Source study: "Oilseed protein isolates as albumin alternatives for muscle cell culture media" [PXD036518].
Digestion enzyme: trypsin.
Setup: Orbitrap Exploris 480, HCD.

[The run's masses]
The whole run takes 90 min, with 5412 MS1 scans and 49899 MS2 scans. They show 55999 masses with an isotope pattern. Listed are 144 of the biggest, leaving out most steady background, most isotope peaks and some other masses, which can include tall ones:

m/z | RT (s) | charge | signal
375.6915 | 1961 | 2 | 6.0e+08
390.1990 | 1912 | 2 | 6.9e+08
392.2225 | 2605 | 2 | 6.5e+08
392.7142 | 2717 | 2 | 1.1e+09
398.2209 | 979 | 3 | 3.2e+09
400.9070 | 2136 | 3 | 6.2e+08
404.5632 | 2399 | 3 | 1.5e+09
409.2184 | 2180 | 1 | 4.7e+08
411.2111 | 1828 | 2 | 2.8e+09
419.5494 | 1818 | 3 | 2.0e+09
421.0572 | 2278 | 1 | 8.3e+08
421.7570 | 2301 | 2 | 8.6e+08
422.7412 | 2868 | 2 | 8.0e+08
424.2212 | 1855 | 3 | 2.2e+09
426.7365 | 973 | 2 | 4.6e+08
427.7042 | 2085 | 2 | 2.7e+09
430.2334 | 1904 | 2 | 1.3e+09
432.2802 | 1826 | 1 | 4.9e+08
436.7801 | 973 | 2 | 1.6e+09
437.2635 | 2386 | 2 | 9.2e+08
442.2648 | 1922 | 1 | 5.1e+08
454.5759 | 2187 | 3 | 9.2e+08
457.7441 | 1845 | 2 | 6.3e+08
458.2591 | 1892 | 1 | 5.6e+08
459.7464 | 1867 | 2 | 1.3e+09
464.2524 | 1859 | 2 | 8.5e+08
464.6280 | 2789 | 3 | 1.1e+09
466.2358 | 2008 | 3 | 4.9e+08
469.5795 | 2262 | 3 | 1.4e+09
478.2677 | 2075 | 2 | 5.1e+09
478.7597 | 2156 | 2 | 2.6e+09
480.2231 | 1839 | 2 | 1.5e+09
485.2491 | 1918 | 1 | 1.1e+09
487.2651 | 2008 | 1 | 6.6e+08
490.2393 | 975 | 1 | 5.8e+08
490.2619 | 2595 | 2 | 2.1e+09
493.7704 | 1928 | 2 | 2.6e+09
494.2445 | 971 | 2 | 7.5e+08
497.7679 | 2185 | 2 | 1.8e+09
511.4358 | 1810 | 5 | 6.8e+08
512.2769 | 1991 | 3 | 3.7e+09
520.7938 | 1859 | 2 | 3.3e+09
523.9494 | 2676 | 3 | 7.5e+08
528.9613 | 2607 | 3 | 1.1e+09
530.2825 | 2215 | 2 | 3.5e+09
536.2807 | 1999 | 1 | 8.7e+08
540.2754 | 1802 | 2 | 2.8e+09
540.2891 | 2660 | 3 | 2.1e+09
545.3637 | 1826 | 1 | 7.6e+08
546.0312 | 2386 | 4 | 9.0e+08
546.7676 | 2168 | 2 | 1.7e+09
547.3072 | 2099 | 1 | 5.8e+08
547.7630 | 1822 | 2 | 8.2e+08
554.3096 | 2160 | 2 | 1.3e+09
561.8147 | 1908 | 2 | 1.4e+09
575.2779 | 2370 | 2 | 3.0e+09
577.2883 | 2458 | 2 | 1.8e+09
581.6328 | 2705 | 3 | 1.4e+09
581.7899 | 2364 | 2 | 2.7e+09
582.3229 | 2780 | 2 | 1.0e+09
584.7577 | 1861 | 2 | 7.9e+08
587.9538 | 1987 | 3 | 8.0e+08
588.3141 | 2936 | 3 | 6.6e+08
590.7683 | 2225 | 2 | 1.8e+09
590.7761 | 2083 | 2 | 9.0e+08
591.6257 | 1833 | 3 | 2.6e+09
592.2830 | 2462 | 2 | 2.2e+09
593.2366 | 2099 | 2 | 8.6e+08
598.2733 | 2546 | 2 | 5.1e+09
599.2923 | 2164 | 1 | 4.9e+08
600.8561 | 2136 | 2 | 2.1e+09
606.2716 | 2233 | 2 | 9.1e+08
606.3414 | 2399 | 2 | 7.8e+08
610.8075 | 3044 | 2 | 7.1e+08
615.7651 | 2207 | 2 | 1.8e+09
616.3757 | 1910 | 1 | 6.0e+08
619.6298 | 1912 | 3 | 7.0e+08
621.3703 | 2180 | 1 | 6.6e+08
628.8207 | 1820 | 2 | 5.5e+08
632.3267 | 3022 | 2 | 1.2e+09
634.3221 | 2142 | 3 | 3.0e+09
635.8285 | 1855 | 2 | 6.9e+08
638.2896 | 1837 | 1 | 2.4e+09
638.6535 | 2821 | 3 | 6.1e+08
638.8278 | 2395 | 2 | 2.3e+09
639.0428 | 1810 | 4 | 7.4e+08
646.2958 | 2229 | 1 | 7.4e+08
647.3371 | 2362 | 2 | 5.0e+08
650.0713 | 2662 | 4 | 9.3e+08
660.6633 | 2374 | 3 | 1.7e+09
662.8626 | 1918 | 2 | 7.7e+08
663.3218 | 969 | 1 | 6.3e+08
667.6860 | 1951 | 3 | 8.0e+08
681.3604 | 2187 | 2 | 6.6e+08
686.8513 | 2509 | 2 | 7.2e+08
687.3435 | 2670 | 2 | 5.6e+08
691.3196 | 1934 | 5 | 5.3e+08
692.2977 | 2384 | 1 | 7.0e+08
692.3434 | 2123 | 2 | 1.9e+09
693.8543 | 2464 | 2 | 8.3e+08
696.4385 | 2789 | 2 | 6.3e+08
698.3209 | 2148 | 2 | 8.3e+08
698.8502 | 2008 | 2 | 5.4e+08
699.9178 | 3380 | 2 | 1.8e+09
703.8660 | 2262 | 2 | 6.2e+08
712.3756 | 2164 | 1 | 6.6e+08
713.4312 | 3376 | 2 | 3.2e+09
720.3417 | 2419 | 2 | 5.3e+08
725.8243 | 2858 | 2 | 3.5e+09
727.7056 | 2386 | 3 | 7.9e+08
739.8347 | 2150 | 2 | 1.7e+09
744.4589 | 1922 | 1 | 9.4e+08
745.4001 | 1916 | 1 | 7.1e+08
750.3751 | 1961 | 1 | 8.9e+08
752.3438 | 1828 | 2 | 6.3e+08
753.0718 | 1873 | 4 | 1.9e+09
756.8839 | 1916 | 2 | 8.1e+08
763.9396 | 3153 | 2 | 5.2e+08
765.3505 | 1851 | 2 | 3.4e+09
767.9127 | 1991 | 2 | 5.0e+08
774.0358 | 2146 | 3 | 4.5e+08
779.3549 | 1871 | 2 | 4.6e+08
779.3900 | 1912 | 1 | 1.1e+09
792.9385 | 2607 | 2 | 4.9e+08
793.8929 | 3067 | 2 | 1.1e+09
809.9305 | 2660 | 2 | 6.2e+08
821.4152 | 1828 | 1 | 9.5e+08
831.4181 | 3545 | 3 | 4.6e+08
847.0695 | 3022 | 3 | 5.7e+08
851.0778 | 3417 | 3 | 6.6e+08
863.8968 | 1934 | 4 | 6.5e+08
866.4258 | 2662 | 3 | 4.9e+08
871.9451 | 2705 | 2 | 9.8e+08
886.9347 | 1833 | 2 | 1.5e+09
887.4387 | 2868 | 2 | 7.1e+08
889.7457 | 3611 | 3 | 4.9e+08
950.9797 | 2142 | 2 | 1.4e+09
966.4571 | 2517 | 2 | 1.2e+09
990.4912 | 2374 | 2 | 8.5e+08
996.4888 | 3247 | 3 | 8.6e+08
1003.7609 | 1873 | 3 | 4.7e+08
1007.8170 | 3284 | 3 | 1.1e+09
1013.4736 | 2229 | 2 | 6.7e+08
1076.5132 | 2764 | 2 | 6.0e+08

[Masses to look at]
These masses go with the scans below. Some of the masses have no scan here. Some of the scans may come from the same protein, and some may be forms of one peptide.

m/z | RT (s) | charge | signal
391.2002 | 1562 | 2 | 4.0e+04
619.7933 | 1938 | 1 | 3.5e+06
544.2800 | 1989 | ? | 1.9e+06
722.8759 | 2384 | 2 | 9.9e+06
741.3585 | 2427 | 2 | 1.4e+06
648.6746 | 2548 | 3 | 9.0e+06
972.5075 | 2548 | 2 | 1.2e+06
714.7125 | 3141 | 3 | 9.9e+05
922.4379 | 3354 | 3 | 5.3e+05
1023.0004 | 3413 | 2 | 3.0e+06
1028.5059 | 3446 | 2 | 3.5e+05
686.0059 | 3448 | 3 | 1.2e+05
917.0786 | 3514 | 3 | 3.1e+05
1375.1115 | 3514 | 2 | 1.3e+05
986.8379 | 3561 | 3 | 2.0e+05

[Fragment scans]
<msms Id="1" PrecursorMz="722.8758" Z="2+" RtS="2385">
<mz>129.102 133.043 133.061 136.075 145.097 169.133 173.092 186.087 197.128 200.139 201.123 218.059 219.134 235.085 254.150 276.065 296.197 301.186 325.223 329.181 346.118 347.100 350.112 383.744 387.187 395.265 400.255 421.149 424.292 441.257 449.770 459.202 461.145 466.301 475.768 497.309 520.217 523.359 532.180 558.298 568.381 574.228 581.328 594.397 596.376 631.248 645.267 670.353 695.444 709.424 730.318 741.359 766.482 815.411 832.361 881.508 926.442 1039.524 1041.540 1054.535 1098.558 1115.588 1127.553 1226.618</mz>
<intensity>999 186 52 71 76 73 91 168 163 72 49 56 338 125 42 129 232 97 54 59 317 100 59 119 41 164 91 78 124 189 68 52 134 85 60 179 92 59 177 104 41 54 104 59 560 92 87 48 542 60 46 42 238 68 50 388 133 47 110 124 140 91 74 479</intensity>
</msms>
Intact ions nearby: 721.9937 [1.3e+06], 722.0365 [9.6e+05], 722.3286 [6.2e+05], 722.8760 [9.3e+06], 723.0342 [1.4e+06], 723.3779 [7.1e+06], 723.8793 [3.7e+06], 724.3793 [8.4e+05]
Labelled peaks:
C(cam) immonium: 133.043
a2: 145.097
internal-PV-CO: 169.133
b2: 173.092
internal-GQ: 186.087
internal-PV: 197.128
internal-AK: 200.139
y2-H2O: 201.123
internal-C[Carbamidomethyl]G: 218.059
y2: 219.134
internal-DC[Carbamidomethyl]: 276.065
internal-PVV: 296.197
b3: 301.186
internal-KPV: 325.223
y3-H2O: 329.181
internal-C[Carbamidomethyl]GQ: 346.118
internal-ADC[Carbamidomethyl]: 347.100
b8²⁺: 383.744
y4-NH3: 387.187
internal-PVVV: 395.265
internal-KPVV: 424.292
b9²⁺: 441.257
internal-C[Carbamidomethyl]GQL: 459.202
internal-DC[Carbamidomethyl]GQ: 461.145
internal-PVVVA: 466.301
b5: 497.309
a6: 568.381
internal-PVVVAD: 581.328
b6: 596.376
b13²⁺: 670.353
b7: 695.444
b8: 766.482
b9: 881.508
b10: 1041.540
b11: 1098.558
b12: 1226.618
Call: TAKPVVVADC[Carbamidomethyl]GQLS
Probability correct: 99%
Alternative assignments: n/a

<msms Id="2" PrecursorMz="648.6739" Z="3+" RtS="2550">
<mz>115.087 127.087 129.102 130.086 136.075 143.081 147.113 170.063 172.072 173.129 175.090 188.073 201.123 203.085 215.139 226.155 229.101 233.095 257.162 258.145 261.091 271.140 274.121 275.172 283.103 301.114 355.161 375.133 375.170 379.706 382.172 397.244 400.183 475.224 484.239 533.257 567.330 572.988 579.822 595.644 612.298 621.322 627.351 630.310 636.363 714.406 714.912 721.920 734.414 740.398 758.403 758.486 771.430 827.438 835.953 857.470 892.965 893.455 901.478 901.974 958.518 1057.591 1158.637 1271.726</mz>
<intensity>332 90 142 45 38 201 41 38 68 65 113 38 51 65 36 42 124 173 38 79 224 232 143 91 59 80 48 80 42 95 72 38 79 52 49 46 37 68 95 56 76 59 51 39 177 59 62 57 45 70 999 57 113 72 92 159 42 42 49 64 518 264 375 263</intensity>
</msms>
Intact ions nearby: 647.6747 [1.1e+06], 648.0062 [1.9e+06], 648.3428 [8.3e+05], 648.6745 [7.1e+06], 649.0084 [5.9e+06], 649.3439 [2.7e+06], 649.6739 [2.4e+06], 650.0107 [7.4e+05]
Labelled peaks:
a2: 115.087
y1-H2O: 129.102
y1-NH3: 130.086
b2: 143.081
y1: 147.113
internal-NG: 172.072
internal-TV-CO: 173.129
internal-AM-CO: 175.090
internal-TV: 201.123
internal-AM: 203.085
internal-LT: 215.139
internal-PK: 226.155
internal-ME-CO: 233.095
y2-H2O: 257.162
y2-NH3: 258.145
internal-ME: 261.091
internal-NGV: 271.140
b3: 274.121
y2: 275.172
internal-ENG-H2O: 283.103
internal-ENG: 301.114
internal-MEN: 375.133
y6²⁺: 379.706
internal-VTVP: 397.244
internal-ENGV: 400.183
internal-PKEE: 484.239
y4: 533.257
y10²⁺: 579.822
internal-PKEEQ: 612.298
y11-H2O²⁺: 627.351
y11²⁺: 636.363
y13²⁺: 714.406
y13²⁺ M+1: 714.912
y6-H2O: 740.398
y6: 758.403
y14²⁺: 771.430
y15-NH3²⁺: 827.438
y15²⁺: 835.953
y7: 857.470
y16-NH3²⁺: 892.965
y16²⁺: 901.478
y16²⁺ M+1: 901.974
y8: 958.518
y9: 1057.591
y10: 1158.637
y11: 1271.726
Call: AAMENGVLTVTVPKEEQK
Probability correct: 99%
Alternative assignments: n/a

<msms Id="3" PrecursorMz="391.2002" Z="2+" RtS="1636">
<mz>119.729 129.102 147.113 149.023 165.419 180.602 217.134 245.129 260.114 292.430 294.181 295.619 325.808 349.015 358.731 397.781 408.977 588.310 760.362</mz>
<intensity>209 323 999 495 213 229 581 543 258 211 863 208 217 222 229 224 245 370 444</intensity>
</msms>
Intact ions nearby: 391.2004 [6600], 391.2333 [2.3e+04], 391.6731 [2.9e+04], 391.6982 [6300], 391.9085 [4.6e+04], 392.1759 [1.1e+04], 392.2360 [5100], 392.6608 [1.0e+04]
Labelled peaks: nothing assigned
Call: no peptide assigned

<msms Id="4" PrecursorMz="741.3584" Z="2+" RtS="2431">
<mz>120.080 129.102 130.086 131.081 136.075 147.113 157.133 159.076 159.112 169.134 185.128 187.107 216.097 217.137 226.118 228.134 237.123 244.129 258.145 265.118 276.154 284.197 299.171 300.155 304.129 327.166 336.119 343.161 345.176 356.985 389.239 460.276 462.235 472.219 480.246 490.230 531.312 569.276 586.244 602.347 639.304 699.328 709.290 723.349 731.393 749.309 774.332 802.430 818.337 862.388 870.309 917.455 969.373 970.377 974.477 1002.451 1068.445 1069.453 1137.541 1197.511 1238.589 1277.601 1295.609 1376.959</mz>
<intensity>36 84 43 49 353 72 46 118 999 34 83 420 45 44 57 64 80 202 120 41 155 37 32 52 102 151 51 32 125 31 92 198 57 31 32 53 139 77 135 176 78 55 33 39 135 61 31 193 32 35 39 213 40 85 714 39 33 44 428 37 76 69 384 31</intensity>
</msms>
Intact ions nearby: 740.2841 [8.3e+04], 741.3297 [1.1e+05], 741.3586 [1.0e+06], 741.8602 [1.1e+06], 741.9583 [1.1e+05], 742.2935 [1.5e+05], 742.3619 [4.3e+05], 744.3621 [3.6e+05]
Labelled peaks:
y1-H2O: 129.102
y1-NH3: 130.086
internal-GT-CO: 131.081
Y immonium: 136.075
y1: 147.113
internal-AI-CO: 157.133
internal-GT: 159.076
a2: 159.112
internal-AI: 185.128
b2: 187.107
b3-H2O: 226.118
internal-TY-CO: 237.123
b3: 244.129
y2-H2O: 258.145
internal-TY: 265.118
y2: 276.154
b4-H2O: 327.166
internal-YGD: 336.119
internal-AEAA: 343.161
b4: 345.176
y3: 389.239
y4: 460.276
b5-H2O: 490.230
y5: 531.312
y11²⁺: 569.276
y6: 602.347
y13-H2O²⁺: 639.304
y7: 731.393
y8: 802.430
y9: 917.455
y10: 974.477
y11: 1137.541
y12: 1238.589
y13-H2O: 1277.601
y13: 1295.609
Call: SVGTYGDAEAAAIEK
Probability correct: 99%
Alternative assignments: n/a

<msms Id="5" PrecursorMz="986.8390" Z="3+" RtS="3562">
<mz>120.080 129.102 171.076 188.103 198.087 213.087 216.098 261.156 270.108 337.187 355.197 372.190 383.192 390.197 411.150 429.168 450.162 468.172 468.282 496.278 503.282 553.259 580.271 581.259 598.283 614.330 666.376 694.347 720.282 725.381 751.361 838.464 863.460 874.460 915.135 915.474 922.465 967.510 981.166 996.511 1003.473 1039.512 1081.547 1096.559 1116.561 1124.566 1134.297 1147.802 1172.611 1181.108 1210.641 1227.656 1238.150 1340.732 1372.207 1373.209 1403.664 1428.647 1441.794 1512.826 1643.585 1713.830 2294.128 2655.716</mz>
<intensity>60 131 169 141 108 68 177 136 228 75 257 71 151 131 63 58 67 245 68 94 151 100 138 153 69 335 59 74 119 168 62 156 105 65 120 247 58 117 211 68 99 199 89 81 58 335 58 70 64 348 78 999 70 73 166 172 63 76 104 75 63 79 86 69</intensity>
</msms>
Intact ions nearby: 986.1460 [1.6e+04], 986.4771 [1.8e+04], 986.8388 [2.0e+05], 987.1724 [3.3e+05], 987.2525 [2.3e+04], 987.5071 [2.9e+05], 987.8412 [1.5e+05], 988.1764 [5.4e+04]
Labelled peaks:
F immonium: 120.080
y1-H2O: 129.102
a2: 188.103
b2-H2O: 198.087
internal-PD: 213.087
b2: 216.098
y2: 261.156
internal-PDG: 270.108
internal-PEK-H2O: 337.187
internal-PEK: 355.197
y3-H2O: 372.190
internal-PDGI: 383.192
y3: 390.197
b4-NH3: 411.150
b5-NH3: 468.172
internal-IPEK: 468.282
internal-PDGIL: 496.278
y4: 503.282
b6-H2O: 580.271
b6-NH3: 581.259
b6: 598.283
y11²⁺: 614.330
b7-NH3: 694.347
b8-NH3: 751.361
b9-H2O: 863.460
y26³⁺: 915.135
y26³⁺ M+1: 915.474
y17²⁺: 922.465
parent-NH3³⁺: 981.166
y19²⁺: 1039.512
y21²⁺: 1124.566
y22-NH3²⁺: 1172.611
y22²⁺: 1181.108
y11-NH3: 1210.641
y11: 1227.656
y12: 1340.732
y26²⁺: 1372.207
b14-H2O: 1428.647
y13: 1441.794
y14: 1512.826
b17-H2O: 1713.830
Call: QSPDGILGLSFSEDATIPEKEAAVIENK
Probability correct: 90%
Alternative assignments: n/a

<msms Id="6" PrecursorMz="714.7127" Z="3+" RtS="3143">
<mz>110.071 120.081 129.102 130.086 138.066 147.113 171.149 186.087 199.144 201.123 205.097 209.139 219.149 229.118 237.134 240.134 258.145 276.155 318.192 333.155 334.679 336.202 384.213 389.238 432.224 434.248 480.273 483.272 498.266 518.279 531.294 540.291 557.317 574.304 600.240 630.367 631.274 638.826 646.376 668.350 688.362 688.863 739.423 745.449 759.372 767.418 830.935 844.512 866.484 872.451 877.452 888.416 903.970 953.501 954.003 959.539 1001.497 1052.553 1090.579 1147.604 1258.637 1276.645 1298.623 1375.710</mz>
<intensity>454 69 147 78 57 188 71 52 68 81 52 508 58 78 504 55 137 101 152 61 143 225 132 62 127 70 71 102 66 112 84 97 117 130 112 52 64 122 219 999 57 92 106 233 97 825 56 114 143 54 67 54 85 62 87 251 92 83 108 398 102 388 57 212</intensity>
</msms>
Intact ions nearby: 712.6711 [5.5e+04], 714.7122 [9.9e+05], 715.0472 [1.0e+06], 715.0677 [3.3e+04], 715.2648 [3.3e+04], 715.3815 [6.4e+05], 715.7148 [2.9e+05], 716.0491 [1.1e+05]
Labelled peaks:
H immonium: 110.071
F immonium: 120.081
y1-H2O: 129.102
y1-NH3: 130.086
y1: 147.113
internal-VV-CO: 171.149
internal-GQ: 186.087
internal-VV: 199.144
internal-VE-CO: 201.123
internal-FG: 205.097
a2: 209.139
internal-VE: 229.118
b2: 237.134
y2-H2O: 258.145
y2: 276.155
b3-H2O: 318.192
internal-FGQ: 333.155
b6²⁺: 334.679
b3: 336.202
b7²⁺: 384.213
y3: 389.238
internal-VFGQ: 432.224
y8²⁺: 480.273
b4: 483.272
b9²⁺: 498.266
y4: 518.279
b5: 540.291
y10²⁺: 574.304
y11²⁺: 638.826
y5: 646.376
b6: 668.350
y12²⁺: 688.362
y12²⁺ M+1: 688.863
a7: 739.423
y6: 745.449
b7: 767.418
y7: 844.512
b8: 866.484
b16²⁺: 877.452
y16²⁺: 903.970
y17²⁺: 953.501
y17²⁺ M+1: 954.003
y8: 959.539
b10: 1052.553
y9: 1090.579
y10: 1147.604
y11-H2O: 1258.637
y11: 1276.645
b12: 1298.623
y12: 1375.710
Call: HVVFGQVVEGMDVVKEIEK
Probability correct: 99%
Alternative assignments: n/a

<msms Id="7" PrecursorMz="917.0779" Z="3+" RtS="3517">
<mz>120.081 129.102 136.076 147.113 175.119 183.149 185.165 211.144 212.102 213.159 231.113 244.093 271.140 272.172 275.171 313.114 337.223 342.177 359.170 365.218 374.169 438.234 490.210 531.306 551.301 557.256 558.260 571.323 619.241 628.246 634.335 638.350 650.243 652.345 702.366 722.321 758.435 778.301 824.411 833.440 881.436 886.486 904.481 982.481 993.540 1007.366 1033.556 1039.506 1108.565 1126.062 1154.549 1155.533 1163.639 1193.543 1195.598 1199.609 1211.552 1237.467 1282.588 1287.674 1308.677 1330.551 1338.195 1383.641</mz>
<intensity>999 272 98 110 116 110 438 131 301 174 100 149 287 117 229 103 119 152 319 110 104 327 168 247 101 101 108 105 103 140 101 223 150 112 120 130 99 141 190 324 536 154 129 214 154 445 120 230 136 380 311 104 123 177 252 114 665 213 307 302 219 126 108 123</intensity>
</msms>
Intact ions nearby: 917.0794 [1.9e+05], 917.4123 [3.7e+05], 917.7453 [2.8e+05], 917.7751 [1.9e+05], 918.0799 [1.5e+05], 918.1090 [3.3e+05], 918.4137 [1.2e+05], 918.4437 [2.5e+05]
Labelled peaks:
F immonium: 120.081
y1-H2O: 129.102
Y immonium: 136.076
y1: 147.113
internal-IP-CO: 183.149
a2: 185.165
internal-IP: 211.144
internal-PN: 212.102
b2: 213.159
internal-AGN[Deamidated]: 244.093
y3: 275.171
internal-PNF: 359.170
y4: 438.234
internal-PNFM: 490.210
b5: 571.323
y6: 638.350
internal-PNFMC[Carbamidomethyl]: 650.243
b6: 702.366
internal-PNFMC[Carbamidomethyl]Q: 778.301
y8: 824.411
y9: 881.436
y10: 982.481
y11: 1039.506
y13-H2O: 1193.543
y13: 1211.552
y14: 1282.588
y15: 1383.641
Call: VIPNFMC[Carbamidomethyl]QGGDFTAGN[Deamidated]GTGGESIYGAK
Probability correct: 98%
Alternative assignments: n/a

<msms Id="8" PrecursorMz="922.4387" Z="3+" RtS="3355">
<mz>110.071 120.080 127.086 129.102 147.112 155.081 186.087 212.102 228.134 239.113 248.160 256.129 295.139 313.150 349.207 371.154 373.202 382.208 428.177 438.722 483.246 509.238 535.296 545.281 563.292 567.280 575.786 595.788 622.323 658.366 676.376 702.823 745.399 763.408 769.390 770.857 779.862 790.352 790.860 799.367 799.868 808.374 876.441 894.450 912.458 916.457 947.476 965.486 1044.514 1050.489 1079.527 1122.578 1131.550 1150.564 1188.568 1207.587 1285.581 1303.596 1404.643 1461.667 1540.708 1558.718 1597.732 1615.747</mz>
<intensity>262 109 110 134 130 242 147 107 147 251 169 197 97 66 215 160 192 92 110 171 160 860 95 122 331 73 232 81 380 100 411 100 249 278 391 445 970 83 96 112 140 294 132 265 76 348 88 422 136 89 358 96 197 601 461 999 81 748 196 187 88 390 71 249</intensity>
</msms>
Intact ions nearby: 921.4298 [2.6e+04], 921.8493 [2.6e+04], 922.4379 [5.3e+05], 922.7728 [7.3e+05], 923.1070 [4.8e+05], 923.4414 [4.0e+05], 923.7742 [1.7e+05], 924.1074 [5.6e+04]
Labelled peaks:
H immonium: 110.071
F immonium: 120.080
internal-GP-CO: 127.086
y1-H2O: 129.102
y1: 147.112
internal-GP: 155.081
internal-AN: 186.087
internal-GPG: 212.102
b2: 239.113
y2: 248.160
internal-TGP: 256.129
internal-TGPG: 313.150
y3: 349.207
internal-PGTN[Deamidated]: 371.154
b8-H2O²⁺: 373.202
b8²⁺: 382.208
internal-PGTN[Deamidated]G: 428.177
b9-H2O²⁺: 438.722
b10²⁺: 483.246
y4: 509.238
a6: 535.296
b6-H2O: 545.281
b6: 563.292
b12²⁺: 575.786
b13-NH3²⁺: 595.788
y5: 622.323
b7-H2O: 658.366
b7: 676.376
y12²⁺: 702.823
b8-H2O: 745.399
b8: 763.408
y6: 769.390
y14-H2O²⁺: 770.857
y14²⁺: 779.862
y15-H2O²⁺: 799.367
y15-NH3²⁺: 799.868
y15²⁺: 808.374
b9-H2O: 876.441
b9: 894.450
y7: 916.457
b10-H2O: 947.476
b10: 965.486
y8: 1044.514
b11: 1079.527
y9: 1131.550
b12: 1150.564
y10: 1188.568
b13: 1207.587
y11-H2O: 1285.581
y11: 1303.596
y12: 1404.643
y13: 1461.667
y14-H2O: 1540.708
y14: 1558.718
y15-H2O: 1597.732
y15: 1615.747
Call: HTGPGILSMANAGPGTN[Deamidated]GSQFFIC[Carbamidomethyl]TTK
Probability correct: 99%
Alternative assignments: n/a

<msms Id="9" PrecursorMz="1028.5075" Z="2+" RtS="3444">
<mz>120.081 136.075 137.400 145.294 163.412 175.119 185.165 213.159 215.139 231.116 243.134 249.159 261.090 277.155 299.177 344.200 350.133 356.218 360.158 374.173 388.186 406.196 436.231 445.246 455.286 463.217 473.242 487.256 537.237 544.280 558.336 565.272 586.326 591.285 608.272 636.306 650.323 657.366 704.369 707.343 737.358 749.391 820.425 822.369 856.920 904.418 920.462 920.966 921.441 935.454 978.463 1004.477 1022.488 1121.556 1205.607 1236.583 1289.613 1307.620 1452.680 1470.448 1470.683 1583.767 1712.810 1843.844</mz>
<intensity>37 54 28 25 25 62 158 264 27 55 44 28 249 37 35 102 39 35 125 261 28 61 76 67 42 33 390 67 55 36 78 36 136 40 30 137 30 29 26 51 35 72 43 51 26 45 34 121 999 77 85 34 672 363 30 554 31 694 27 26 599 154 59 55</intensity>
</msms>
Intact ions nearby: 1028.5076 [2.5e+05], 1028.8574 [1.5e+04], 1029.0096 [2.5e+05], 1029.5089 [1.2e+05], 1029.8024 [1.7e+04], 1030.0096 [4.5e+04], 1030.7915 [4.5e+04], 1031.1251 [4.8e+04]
Labelled peaks:
F immonium: 120.081
Y immonium: 136.075
y1: 175.119
a2: 185.165
b2: 213.159
internal-EL-CO: 215.139
internal-VM: 231.116
internal-EL: 243.134
internal-LY-CO: 249.159
internal-ME: 261.090
internal-LY: 277.155
b3: 344.200
internal-YAD: 350.133
internal-VME: 360.158
internal-MEL: 374.173
internal-ELY-H2O: 388.186
internal-ELY: 406.196
y3: 436.231
a4: 445.246
internal-LYAD: 463.217
b4: 473.242
internal-MELY: 537.237
y4: 565.272
b5: 586.326
y5: 636.306
y6: 737.358
b6: 749.391
b7: 820.425
y8-NH3: 904.418
y8: 921.441
b8: 935.454
y9-H2O: 1004.477
y9: 1022.488
y10: 1121.556
y11: 1236.583
y12-H2O: 1289.613
y12: 1307.620
y13-H2O: 1452.680
y13: 1470.683
y14: 1583.767
y15: 1712.810
y16: 1843.844
Call: IVMELYADVTPSTAENFR
Probability correct: 99%
Alternative assignments: n/a

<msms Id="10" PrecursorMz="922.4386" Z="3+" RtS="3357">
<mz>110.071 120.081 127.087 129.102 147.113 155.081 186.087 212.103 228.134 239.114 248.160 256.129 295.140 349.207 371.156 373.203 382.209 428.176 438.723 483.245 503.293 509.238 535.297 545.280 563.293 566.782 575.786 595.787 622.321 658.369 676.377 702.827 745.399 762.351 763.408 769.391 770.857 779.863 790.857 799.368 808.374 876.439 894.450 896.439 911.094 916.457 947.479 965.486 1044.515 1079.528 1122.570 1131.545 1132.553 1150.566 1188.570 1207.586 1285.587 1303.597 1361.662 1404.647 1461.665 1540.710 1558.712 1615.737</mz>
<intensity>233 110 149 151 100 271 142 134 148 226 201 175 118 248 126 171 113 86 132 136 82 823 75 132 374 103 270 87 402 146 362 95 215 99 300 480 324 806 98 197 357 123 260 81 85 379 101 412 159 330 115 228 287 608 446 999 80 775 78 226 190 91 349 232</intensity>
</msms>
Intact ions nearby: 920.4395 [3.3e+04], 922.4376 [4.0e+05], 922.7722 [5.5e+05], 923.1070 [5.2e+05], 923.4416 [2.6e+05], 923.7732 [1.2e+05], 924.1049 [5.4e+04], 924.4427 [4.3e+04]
The same precursor as scan 8 and at about the same time. Shared peaks include that scan's y11, y12, y12²⁺, y13, y14, y14²⁺, y15 and y15²⁺.
Labelled peaks:
H immonium: 110.071
F immonium: 120.081
internal-GP-CO: 127.087
y1-H2O: 129.102
y1: 147.113
internal-GP: 155.081
internal-AN: 186.087
internal-GPG: 212.103
b2: 239.114
y2: 248.160
internal-TGP: 256.129
y3: 349.207
internal-PGTN[Deamidated]: 371.156
b8-H2O²⁺: 373.203
b8²⁺: 382.209
internal-PGTN[Deamidated]G: 428.176
b9-H2O²⁺: 438.723
b10²⁺: 483.245
y4: 509.238
a6: 535.297
b6-H2O: 545.280
b6: 563.293
b12-H2O²⁺: 566.782
b12²⁺: 575.786
b13-NH3²⁺: 595.787
y5: 622.321
b7-H2O: 658.369
b7: 676.377
y12²⁺: 702.827
b8-H2O: 745.399
b8: 763.408
y6: 769.391
y14-H2O²⁺: 770.857
y14²⁺: 779.863
y15-H2O²⁺: 799.368
y15²⁺: 808.374
b9-H2O: 876.439
b9: 894.450
y7: 916.457
b10-H2O: 947.479
b10: 965.486
y8: 1044.515
b11: 1079.528
a12: 1122.570
y9: 1131.545
b12-H2O: 1132.553
b12: 1150.566
y10: 1188.570
b13: 1207.586
y11-H2O: 1285.587
y11: 1303.597
b15: 1361.662
y12: 1404.647
y13: 1461.665
y14-H2O: 1540.710
y14: 1558.712
y15: 1615.737
Call: HTGPGILSMANAGPGTN[Deamidated]GSQFFIC[Carbamidomethyl]TTK
Probability correct: 99%
Alternative assignments: n/a

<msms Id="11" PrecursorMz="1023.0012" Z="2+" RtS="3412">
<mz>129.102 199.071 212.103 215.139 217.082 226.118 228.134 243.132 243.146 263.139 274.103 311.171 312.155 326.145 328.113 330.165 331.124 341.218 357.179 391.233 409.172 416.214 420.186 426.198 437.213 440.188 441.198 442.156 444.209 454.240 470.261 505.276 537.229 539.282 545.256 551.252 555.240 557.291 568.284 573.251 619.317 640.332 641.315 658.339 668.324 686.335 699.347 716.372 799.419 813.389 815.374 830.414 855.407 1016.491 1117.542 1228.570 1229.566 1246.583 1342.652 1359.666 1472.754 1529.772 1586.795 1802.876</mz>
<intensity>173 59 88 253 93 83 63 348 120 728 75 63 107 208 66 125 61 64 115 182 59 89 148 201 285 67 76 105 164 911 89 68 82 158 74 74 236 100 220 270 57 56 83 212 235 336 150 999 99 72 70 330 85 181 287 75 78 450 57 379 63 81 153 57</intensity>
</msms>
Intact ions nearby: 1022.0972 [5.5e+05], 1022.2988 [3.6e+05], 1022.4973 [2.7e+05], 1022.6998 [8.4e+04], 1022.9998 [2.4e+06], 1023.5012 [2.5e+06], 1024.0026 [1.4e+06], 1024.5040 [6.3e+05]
Labelled peaks: nothing assigned
Call: unknown

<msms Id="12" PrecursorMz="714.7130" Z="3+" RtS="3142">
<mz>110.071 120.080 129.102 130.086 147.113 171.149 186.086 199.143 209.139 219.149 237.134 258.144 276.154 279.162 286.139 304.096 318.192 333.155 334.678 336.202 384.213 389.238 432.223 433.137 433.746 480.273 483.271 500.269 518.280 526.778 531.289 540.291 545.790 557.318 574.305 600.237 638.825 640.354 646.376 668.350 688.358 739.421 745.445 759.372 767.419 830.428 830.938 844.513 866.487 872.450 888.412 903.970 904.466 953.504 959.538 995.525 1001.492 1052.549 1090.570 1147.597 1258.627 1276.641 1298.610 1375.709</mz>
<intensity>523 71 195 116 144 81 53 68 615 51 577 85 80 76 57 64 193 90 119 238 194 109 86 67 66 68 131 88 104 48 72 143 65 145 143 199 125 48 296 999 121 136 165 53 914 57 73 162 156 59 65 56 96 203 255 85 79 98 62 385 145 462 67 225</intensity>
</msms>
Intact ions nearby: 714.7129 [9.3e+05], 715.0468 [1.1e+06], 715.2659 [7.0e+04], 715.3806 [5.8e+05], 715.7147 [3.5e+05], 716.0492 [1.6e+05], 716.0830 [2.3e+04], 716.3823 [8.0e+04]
The same precursor as scan 6 and at about the same time. The peaks in common include that scan's y10, y10²⁺, y11, y11²⁺, y12, y12²⁺, y16²⁺ and y17²⁺.
Labelled peaks:
H immonium: 110.071
F immonium: 120.080
y1-H2O: 129.102
y1-NH3: 130.086
y1: 147.113
internal-VV-CO: 171.149
internal-GQ: 186.086
internal-VV: 199.143
a2: 209.139
b2: 237.134
y2-H2O: 258.144
y2: 276.154
internal-VEG: 286.139
internal-GMD: 304.096
b3-H2O: 318.192
internal-FGQ: 333.155
b6²⁺: 334.678
b3: 336.202
b7²⁺: 384.213
y3: 389.238
internal-VFGQ: 432.223
internal-EGMD: 433.137
b8²⁺: 433.746
y8²⁺: 480.273
b4: 483.271
y4-H2O: 500.269
y4: 518.280
b10²⁺: 526.778
b5: 540.291
y9²⁺: 545.790
y10²⁺: 574.305
y11²⁺: 638.825
a6: 640.354
y5: 646.376
b6: 668.350
y12²⁺: 688.358
a7: 739.421
y6: 745.445
b7: 767.419
y15²⁺: 830.428
y7: 844.513
b8: 866.487
y16²⁺: 903.970
y16²⁺ M+1: 904.466
y17²⁺: 953.504
y8: 959.538
b9: 995.525
b10: 1052.549
y9: 1090.570
y10: 1147.597
y11-H2O: 1258.627
y11: 1276.641
b12: 1298.610
y12: 1375.709
Call: HVVFGQVVEGMDVVKEIEK
Probability correct: 99%
Alternative assignments: n/a

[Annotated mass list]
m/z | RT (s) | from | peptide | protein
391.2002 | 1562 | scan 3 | unlabelled | -
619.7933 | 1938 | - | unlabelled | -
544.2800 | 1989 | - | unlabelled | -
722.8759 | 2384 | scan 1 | TAKPVVVADC[Carbamidomethyl]GQLS | CYP2
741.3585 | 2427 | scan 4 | SVGTYGDAEAAAIEK | CHI1A (or a close relative)
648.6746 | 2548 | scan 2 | AAMENGVLTVTVPKEEQK | Uncharacterized protein (A0A0R0L186)
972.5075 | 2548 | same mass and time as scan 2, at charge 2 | AAMENGVLTVTVPKEEQK | Uncharacterized protein (A0A0R0L186)
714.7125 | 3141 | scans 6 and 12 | HVVFGQVVEGMDVVKEIEK | CYP2
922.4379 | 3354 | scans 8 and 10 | HTGPGILSMANAGPGTN[Deamidated]GSQFFIC[Carbamidomethyl]TTK | CYP2
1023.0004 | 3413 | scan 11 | unlabelled | -
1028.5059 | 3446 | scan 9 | IVMELYADVTPSTAENFR | CYP2
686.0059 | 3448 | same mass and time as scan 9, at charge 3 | IVMELYADVTPSTAENFR | CYP2
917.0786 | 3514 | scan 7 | VIPNFMC[Carbamidomethyl]QGGDFTAGN[Deamidated]GTGGESIYGAK | CYP2
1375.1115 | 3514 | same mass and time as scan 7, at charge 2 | VIPNFMC[Carbamidomethyl]QGGDFTAGN[Deamidated]GTGGESIYGAK | CYP2
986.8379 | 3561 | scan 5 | QSPDGILGLSFSEDATIPEKEAAVIENK | CHI1A

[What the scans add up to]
- Scans 1, 6, 7, 8, 9, 10 and 12: 5 peptides of Peptidyl-prolyl cis-trans isomerase 2 (CYP2, A0A0R0H9T5). These scans cover residues 20-37, 63-89, 99-125, 133-151 and 159-172 of its 172 residues.
- Scans 4 and 5: 2 peptides of Chalcone--flavanone isomerase 1A (CHI1A, Q93XE6). These scans cover residues 119-133 and 153-180 of its 218 residues. 1 of the peptides could also come from a close relative.